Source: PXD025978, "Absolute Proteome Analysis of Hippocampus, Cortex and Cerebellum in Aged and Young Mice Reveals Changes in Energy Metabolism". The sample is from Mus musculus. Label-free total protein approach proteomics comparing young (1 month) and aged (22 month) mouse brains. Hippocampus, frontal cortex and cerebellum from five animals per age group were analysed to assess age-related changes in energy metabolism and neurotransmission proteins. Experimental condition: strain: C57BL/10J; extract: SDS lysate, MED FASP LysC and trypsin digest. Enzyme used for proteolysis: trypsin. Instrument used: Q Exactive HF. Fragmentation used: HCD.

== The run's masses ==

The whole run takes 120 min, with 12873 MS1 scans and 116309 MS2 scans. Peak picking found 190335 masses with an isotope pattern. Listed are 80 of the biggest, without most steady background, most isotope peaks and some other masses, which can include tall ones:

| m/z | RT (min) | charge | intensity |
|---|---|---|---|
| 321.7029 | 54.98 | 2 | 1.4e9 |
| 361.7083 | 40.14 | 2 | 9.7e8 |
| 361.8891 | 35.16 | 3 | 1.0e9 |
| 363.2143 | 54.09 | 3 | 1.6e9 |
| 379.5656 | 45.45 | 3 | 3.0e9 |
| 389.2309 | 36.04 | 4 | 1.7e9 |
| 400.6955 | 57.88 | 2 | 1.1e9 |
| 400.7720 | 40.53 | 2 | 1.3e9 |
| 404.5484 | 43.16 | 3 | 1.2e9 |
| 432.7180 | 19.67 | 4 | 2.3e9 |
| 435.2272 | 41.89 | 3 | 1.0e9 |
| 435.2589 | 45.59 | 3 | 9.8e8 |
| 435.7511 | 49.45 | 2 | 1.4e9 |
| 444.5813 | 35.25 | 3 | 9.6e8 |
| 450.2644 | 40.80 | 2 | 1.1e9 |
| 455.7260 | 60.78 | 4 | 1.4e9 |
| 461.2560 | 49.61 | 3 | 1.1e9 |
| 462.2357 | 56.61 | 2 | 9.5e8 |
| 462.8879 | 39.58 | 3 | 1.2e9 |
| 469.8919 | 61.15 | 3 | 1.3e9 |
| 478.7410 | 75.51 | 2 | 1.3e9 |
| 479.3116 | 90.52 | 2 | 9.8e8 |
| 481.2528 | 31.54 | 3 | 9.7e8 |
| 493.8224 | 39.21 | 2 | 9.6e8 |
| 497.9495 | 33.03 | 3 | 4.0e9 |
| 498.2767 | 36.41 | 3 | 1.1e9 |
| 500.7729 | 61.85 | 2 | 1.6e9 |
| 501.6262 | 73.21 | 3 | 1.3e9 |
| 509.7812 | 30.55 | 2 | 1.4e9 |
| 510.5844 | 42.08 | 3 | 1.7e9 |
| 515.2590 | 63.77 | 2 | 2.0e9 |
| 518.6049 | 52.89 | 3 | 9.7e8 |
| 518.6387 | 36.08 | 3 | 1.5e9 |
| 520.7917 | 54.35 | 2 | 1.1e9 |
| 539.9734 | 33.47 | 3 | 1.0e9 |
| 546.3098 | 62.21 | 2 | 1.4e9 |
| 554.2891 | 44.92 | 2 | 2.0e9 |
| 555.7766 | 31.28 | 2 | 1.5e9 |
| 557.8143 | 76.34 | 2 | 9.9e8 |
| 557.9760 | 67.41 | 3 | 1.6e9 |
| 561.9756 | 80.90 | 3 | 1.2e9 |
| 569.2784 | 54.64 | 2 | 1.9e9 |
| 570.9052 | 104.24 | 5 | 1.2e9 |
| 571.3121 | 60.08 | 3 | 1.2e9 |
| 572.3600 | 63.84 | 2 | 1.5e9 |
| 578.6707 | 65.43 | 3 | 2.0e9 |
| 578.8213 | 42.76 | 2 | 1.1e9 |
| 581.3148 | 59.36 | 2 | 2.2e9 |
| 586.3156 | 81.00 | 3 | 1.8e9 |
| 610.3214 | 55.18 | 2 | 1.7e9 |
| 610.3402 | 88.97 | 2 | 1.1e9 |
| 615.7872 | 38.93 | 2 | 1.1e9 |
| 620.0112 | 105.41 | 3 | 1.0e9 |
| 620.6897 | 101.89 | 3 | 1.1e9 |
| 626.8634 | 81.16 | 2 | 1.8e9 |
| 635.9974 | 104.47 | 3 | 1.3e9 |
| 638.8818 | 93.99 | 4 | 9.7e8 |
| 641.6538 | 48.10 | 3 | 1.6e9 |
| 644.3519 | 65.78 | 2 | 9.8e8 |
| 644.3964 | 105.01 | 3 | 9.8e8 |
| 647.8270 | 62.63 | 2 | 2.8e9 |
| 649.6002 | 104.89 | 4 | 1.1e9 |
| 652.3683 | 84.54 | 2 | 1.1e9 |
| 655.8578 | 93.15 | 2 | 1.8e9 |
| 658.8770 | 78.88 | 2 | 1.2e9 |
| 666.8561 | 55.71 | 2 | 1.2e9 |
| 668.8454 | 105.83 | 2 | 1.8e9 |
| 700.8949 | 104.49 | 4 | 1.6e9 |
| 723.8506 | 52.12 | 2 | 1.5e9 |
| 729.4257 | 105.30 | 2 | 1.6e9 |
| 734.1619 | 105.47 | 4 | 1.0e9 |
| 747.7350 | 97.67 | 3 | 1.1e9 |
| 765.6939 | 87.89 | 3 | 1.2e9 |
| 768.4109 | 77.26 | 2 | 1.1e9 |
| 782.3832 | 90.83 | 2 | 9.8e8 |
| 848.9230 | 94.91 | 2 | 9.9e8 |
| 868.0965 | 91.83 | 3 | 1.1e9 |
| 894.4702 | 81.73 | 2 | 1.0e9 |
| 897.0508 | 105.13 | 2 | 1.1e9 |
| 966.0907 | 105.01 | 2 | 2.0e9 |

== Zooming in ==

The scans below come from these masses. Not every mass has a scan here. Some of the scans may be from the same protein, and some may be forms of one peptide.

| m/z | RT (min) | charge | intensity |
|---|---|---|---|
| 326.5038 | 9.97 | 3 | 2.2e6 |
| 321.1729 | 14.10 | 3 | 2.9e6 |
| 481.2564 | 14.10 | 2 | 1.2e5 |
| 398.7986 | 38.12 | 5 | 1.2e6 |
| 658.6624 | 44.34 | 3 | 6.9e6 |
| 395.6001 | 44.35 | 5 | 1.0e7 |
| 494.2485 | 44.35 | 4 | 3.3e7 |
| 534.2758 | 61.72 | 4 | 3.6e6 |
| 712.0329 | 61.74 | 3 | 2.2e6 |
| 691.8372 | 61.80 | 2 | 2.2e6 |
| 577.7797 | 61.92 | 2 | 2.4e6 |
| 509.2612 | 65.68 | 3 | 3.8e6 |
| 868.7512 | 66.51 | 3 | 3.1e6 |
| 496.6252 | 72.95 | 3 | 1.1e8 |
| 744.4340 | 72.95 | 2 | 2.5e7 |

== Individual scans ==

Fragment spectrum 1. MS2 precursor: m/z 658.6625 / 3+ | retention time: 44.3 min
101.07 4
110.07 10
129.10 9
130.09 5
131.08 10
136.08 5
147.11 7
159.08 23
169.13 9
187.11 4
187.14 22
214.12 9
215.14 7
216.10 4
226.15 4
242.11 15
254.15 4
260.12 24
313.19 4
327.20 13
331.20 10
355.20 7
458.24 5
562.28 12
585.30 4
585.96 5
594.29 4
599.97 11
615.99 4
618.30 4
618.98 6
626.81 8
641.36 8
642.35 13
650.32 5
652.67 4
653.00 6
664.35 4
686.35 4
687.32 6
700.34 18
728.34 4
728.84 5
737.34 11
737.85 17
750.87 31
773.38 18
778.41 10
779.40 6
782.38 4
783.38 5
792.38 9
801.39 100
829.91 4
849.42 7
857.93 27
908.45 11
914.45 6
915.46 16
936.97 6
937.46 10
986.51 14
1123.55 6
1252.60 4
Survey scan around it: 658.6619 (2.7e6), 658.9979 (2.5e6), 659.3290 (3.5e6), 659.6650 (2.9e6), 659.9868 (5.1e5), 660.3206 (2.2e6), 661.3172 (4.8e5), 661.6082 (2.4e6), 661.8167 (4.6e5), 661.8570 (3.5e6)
Possible peptides:
- TGTITTFEHAHNMRVMK (very high)
Protein: Elongation factor 2 (Eef2, P58252)
Ion assignments:
147.11,y(1)
664.35,y(5)
778.41,y(6)
915.46,y(7)
458.24,y(7)++
986.51,y(8)
1123.55,y(9)
562.28,y(9)++
1252.60,y(10)
626.81,y(10)++
700.34,y(11)++
750.87,y(12)++
801.39,y(13)++
857.93,y(14)++
908.45,y(15)++
936.97,y(16)++
159.08,b(2)
260.12,b(3)
914.45,b(16)++
129.10,y(1)-H2O
130.09,y(1)-NH3
618.30,y(10)-NH3++
792.38,y(13)-H2O++
849.42,y(14)-NH3++
242.11,b(3)-H2O
355.20,b(4)-H2O
131.08,a(2)
187.14,internal-TI-CO
215.14,internal-TI
110.07,imm H

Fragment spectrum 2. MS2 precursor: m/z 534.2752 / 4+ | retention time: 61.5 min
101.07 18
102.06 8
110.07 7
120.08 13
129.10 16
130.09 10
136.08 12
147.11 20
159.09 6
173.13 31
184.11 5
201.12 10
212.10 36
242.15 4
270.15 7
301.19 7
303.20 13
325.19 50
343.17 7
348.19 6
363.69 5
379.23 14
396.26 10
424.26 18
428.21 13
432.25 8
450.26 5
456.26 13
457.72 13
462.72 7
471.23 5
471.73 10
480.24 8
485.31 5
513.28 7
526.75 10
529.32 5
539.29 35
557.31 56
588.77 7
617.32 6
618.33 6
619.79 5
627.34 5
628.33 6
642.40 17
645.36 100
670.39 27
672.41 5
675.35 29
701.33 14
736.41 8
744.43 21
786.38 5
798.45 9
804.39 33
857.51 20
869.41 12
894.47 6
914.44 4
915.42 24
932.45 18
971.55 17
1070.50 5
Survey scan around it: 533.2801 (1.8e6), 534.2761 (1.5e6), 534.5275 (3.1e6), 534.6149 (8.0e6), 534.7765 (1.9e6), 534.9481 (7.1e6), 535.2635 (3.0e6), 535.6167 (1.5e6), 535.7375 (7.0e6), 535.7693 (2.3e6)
Possible peptides:
- RGHVFEESQVAGTPM[+15.9949]FVVK (very high)
Protein: Elongation factor 2 (Eef2, P58252)
Ion assignments:
147.11,y(1)
173.13,y(3)++
736.41,y(6)
894.47,y(8)
450.26,b(4)
363.69,b(6)++
428.21,b(7)++
471.73,b(8)++
1070.50,b(9)
129.10,y(1)-H2O
130.09,y(1)-NH3
672.41,y(6)-CH4SO
432.25,b(4)-H2O
462.72,b(8)-H2O++
526.75,b(9)-H2O++
101.07,imm Q
102.06,imm E
110.07,imm H
120.08,imm F
Further peaks fit a co-eluting peptide: RGEITIQEGWEGVK (3+, m/z 534.61): y(3) 303.20, b(3) 343.17, b(4) 456.26, b(5) 557.31, y(5) 618.33, b(6) 670.39, y(6) 675.35, b(7) 798.45, y(7) 804.39, y(8) 932.45

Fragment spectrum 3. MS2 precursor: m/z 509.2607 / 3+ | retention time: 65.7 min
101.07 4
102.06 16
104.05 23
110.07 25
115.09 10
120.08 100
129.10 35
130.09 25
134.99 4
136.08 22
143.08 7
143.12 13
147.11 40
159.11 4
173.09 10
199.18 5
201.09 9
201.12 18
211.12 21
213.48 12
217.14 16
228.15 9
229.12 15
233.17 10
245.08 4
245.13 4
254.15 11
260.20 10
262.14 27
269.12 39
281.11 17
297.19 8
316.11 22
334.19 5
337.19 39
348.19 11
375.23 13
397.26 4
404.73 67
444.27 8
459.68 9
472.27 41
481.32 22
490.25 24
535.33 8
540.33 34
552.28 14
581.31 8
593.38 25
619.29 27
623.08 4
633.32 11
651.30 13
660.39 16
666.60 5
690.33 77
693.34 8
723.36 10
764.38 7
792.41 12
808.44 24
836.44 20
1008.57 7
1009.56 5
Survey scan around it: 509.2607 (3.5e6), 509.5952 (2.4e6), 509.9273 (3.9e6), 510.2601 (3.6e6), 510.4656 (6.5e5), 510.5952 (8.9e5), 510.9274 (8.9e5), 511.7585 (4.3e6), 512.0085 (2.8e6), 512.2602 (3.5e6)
Possible peptides:
- ARPFPD[-18.0106]GLAEDIDK (high)
Protein: Elongation factor 2 (Eef2, P58252)
Ion assignments:
147.11,y(1)
262.14,y(2)
375.23,y(3)
490.25,y(4)
619.29,y(5)
690.33,y(6)
228.15,b(2)
472.27,b(4)
723.36,b(7)
836.44,b(8)
129.10,y(1)-H2O
130.09,y(1)-NH3
211.12,b(2)-NH3
444.27,a(4)
808.44,a(8)
316.11,internal-AED
102.06,imm E
120.08,imm F

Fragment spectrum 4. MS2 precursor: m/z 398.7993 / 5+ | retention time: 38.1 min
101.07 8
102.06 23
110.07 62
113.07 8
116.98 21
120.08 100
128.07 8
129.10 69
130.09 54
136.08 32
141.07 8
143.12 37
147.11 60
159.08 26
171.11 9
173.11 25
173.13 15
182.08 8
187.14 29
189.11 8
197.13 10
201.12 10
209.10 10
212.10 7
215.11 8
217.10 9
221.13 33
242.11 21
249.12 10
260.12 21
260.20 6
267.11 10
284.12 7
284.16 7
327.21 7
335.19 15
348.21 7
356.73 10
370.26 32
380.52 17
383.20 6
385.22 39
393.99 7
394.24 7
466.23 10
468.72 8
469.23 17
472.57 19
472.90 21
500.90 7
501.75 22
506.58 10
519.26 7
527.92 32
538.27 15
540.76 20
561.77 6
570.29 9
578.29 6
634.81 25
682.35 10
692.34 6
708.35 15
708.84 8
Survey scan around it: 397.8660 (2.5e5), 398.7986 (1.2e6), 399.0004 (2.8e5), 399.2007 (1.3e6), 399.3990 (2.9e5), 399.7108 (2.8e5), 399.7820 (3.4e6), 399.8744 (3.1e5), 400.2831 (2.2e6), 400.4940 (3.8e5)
Compared with scan 1, the neutral mass is about 15.99 Da heavier. Recurring here: scan 1's b(2), b(3) and y(1). Moved by the same mass, divided by the ion's charge: scan 1's y(7)++ to 466.23, y(9)++ to 570.29, y(10)++ to 634.81, y(11)++ to 708.35.
Possible peptides:
- TGTITTFEHAHNM[+15.9949]RVMK (moderate)
- TGTITTFEHAHNMRVM[+15.9949]K (very low)
Positional isomers that this scan does not fully resolve.
Protein: Elongation factor 2 (Eef2, P58252)
Ion assignments, assuming the first:
147.11,y(1)
466.23,y(7)++
501.75,y(8)++
570.29,y(9)++
380.52,y(9)+++
634.81,y(10)++
708.35,y(11)++
472.57,y(11)+++
159.08,b(2)
260.12,b(3)
129.10,y(1)-H2O
130.09,y(1)-NH3
561.77,y(9)-NH3++
141.07,b(2)-H2O
242.11,b(3)-H2O
102.06,imm E
110.07,imm H
120.08,imm F

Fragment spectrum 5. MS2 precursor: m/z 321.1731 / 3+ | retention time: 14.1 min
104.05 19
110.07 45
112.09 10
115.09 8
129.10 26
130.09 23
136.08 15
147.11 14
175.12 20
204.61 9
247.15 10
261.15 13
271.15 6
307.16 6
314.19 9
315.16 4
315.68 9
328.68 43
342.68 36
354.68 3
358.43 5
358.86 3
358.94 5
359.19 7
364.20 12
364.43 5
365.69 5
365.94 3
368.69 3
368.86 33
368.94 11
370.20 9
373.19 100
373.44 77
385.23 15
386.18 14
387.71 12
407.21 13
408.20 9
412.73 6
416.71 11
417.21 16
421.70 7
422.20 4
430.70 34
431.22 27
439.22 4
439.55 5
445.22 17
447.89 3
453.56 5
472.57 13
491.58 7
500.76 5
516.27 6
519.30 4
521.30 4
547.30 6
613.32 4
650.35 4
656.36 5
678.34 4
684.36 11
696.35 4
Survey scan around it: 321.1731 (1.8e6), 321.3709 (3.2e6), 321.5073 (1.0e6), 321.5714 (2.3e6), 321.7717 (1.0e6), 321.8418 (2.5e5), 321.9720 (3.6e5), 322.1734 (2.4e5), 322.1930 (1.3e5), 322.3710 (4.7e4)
Possible peptides:
- HNRLYMK (high)
Protein: Elongation factor 2 (Eef2, P58252)
Ion assignments:
147.11,y(1)
412.73,y(6)++
204.61,b(3)++
521.30,b(4)
261.15,b(4)++
684.36,b(5)
342.68,b(5)++
408.20,b(6)++
129.10,y(1)-H2O
130.09,y(1)-NH3
656.36,a(5)
547.30,internal-NRLY
104.05,imm M
110.07,imm H
112.09,imm R-NH3
136.08,imm Y

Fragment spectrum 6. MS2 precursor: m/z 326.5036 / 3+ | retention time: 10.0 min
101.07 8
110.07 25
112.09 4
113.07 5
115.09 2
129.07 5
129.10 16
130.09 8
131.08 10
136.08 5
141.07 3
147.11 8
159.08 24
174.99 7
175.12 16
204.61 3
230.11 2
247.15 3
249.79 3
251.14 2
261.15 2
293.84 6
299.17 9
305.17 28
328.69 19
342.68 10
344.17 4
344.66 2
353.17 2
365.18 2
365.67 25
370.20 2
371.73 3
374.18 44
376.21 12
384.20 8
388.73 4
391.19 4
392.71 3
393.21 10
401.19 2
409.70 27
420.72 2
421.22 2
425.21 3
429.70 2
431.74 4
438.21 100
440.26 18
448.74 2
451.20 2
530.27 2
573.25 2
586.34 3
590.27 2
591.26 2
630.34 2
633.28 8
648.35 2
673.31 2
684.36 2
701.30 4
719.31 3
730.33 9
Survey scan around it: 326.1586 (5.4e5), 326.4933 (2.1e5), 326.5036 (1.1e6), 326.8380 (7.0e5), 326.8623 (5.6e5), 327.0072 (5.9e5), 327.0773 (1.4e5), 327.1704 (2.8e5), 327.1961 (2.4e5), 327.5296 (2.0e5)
Compared with scan 5, the neutral mass is about 15.99 Da heavier. Shared peaks include scan 5's b(3)++, b(4)++, b(5), b(5)++ and y(1). Shifted by that mass, divided by the ion's charge: that scan's y(6)++ to 420.72.
Possible peptides:
- HNRLYM[+15.9949]K (high)
Protein: Elongation factor 2 (Eef2, P58252)
Ion assignments:
147.11,y(1)
420.72,y(6)++
204.61,b(3)++
261.15,b(4)++
684.36,b(5)
342.68,b(5)++
129.10,y(1)-H2O
130.09,y(1)-NH3
388.73,y(6)-CH4SO++
305.17,p-CH4SO+++
110.07,imm H
112.09,imm R-NH3
136.08,imm Y

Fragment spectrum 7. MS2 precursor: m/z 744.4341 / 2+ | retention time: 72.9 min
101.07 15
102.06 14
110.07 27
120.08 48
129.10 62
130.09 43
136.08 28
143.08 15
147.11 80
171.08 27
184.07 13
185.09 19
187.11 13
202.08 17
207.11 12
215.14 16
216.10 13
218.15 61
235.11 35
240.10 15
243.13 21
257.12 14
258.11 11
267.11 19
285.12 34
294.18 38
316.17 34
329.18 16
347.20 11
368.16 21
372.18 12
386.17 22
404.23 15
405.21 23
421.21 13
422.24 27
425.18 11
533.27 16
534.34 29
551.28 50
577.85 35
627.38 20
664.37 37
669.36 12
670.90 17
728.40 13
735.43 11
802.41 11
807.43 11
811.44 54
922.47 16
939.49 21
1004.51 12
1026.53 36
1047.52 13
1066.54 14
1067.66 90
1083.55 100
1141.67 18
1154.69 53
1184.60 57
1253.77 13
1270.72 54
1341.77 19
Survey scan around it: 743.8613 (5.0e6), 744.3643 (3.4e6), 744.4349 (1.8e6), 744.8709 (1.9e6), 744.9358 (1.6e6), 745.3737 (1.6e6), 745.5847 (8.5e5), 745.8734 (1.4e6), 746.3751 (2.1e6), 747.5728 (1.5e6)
Possible peptides:
- FSVSPVVRVAVEAK (very high)
Protein: Elongation factor 2 (Eef2, P58252)
Ion assignments:
147.11,y(1)
218.15,y(2)
347.20,y(3)
1067.66,y(10)
534.34,y(10)++
1154.69,y(11)
577.85,y(11)++
1253.77,y(12)
627.38,y(12)++
670.90,y(13)++
235.11,b(2)
421.21,b(4)
1141.67,b(11)
1270.72,b(12)
1341.77,b(13)
129.10,y(1)-H2O
130.09,y(1)-NH3
329.18,y(3)-H2O
316.17,b(3)-H2O
207.11,a(2)
735.43,p-H2O++
185.09,internal-SP
187.11,internal-SV
102.06,imm E
120.08,imm F
Further peaks fit a co-eluting peptide: GGSTTGSQFLEQFK (2+, m/z 743.86): b(3) 202.08, y(2) 294.18, y(3) 422.24, y(4) 551.28, y(5) 664.37, y(6) 811.44, y(7) 939.49, y(8) 1026.53, y(9) 1083.55, y(10) 1184.60

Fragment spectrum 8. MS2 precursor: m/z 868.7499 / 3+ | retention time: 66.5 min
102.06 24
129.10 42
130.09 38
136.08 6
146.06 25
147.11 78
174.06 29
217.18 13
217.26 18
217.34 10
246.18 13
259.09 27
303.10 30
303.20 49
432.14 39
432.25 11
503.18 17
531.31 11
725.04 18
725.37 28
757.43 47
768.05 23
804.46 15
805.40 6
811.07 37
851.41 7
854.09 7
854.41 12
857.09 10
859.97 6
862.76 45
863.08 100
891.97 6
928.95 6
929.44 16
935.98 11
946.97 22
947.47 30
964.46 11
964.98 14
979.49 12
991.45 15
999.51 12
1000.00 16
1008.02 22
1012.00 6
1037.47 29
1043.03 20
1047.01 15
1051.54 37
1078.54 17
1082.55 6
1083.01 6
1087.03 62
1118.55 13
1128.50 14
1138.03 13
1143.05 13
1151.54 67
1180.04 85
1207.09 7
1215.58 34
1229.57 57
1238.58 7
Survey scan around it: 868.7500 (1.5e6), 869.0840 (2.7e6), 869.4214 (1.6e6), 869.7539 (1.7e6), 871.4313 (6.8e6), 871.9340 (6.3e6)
Possible peptides:
- [+42.0106]-MEEASGSAGNDRVRNLQSEVEGVK (very high)
Protein: Vesicle-associated membrane protein 8 (Vamp8, O70404)
Ion assignments:
147.11,y(1)
246.18,y(2)
303.20,y(3)
432.25,y(4)
531.31,y(5)
757.43,y(13)++
935.98,y(17)++
979.49,y(18)++
1008.02,y(19)++
1051.54,y(20)++
725.04,y(21)+++
768.05,y(22)+++
811.07,y(23)+++
174.06,b(1)
303.10,b(2)
432.14,b(3)
503.18,b(4)
929.44,b(17)++
1037.47,b(19)++
1151.54,b(21)++
1180.04,b(22)++
1229.57,b(23)++
129.10,y(1)-H2O
130.09,y(1)-NH3
891.97,y(16)-NH3++
999.51,y(19)-NH3++
1043.03,y(20)-NH3++
1078.54,y(21)-NH3++
1143.05,y(22)-NH3++
1207.09,y(23)-H2O++
146.06,a(1)
862.76,p-H2O+++
863.08,p-NH3+++
259.09,internal-EE
102.06,imm E
725.37,y(21)+++ M+1

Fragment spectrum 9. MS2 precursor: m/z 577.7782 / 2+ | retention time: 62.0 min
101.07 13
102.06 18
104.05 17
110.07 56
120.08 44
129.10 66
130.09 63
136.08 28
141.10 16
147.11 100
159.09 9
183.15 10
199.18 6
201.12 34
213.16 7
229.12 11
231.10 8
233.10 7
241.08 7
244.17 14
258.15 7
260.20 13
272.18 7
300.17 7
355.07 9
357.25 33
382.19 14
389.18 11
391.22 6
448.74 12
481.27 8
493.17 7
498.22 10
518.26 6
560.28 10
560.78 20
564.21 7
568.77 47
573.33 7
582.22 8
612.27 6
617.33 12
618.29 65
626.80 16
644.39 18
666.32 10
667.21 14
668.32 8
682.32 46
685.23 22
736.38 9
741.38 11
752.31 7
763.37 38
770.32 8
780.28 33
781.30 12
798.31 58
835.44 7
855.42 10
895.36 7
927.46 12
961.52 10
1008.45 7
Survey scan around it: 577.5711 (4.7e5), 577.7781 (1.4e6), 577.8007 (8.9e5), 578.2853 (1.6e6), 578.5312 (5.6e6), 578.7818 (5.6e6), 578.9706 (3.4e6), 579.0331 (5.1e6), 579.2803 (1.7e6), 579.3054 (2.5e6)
Possible peptides:
- EEDHACIPIK (very high)
Protein: Elongation factor 2 (Eef2, P58252)
Ion assignments:
147.11,y(1)
260.20,y(2)
357.25,y(3)
644.39,y(6)
391.22,y(7)++
448.74,y(8)++
582.22,b(5)
685.23,b(6)
798.31,b(7)
895.36,b(8)
1008.45,b(9)
129.10,y(1)-H2O
130.09,y(1)-NH3
241.08,b(2)-H2O
493.17,b(4)-H2O
564.21,b(5)-H2O
667.21,b(6)-H2O
102.06,a(1)
231.10,a(2)
770.32,a(7)
568.77,p-H2O++
110.07,imm H

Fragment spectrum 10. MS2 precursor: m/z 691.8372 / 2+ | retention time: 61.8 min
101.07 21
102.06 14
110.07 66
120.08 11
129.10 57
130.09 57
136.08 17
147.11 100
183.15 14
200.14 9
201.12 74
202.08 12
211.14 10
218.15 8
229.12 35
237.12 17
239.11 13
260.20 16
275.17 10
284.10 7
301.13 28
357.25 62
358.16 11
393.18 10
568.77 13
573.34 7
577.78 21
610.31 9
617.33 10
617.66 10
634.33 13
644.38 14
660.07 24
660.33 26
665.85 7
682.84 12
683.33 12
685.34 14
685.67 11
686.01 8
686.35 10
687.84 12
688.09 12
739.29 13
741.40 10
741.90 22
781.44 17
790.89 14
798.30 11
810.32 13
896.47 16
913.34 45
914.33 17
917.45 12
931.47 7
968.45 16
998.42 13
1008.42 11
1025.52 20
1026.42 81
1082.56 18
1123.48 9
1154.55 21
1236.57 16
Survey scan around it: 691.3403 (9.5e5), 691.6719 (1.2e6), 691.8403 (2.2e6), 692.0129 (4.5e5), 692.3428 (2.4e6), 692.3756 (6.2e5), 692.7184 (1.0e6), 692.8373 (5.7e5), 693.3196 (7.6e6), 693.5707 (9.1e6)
Compared with scan 9, the neutral mass is about 228.12 Da heavier. The peaks in common include that scan's y(1), y(2), y(3) and y(6). Moved by the same mass: that scan's b(6) to 913.34 (b(8) here), b(7) to 1026.42 (b(9) here), b(8) to 1123.48 (b(10) here), b(9) to 1236.57 (b(11) here).
Possible peptides:
- DLEEDHACIPIK (very high)
Protein: Elongation factor 2 (Eef2, P58252)
Ion assignments:
147.11,y(1)
260.20,y(2)
357.25,y(3)
573.34,y(5)
644.38,y(6)
781.44,y(7)
896.47,y(8)
1025.52,y(9)
1154.55,y(10)
577.78,y(10)++
634.33,y(11)++
229.12,b(2)
358.16,b(3)
739.29,b(6)
913.34,b(8)
1026.42,b(9)
1123.48,b(10)
1236.57,b(11)
129.10,y(1)-H2O
130.09,y(1)-NH3
568.77,y(10)-H2O++
1008.42,b(9)-H2O
201.12,a(2)
683.33,p-NH3++
183.15,internal-IP-CO
211.14,internal-IP
102.06,imm E
110.07,imm H

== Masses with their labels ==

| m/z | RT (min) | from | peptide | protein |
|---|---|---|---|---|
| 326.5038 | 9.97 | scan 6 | HNRLYM[+15.9949]K | Eef2 |
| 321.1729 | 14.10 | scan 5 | HNRLYMK | Eef2 |
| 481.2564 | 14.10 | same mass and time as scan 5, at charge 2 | HNRLYMK | Eef2 |
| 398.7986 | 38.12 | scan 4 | TGTITTFEHAHNM[+15.9949]RVMK (site uncertain) | Eef2 |
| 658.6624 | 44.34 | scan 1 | TGTITTFEHAHNMRVMK | Eef2 |
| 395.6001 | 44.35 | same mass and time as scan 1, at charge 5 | TGTITTFEHAHNMRVMK | Eef2 |
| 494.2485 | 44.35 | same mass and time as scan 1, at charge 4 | TGTITTFEHAHNMRVMK | Eef2 |
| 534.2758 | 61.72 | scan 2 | RGHVFEESQVAGTPM[+15.9949]FVVK | Eef2 |
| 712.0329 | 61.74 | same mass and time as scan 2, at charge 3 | RGHVFEESQVAGTPM[+15.9949]FVVK | Eef2 |
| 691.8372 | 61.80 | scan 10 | DLEEDHACIPIK | Eef2 |
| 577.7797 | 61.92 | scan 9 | EEDHACIPIK | Eef2 |
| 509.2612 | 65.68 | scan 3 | ARPFPD[-18.0106]GLAEDIDK | Eef2 |
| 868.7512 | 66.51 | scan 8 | [+42.0106]-MEEASGSAGNDRVRNLQSEVEGVK | Vamp8 |
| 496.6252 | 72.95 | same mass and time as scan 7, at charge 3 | FSVSPVVRVAVEAK | Eef2 |
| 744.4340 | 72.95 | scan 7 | FSVSPVVRVAVEAK | Eef2 |

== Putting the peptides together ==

- Scans 1, 2, 3, 4, 5, 6, 7, 9 and 10: 7 peptides of Elongation factor 2 (Eef2, P58252). These scans cover residues 482-512, 560-571, 599-619 and 767-785 of its 858 residues.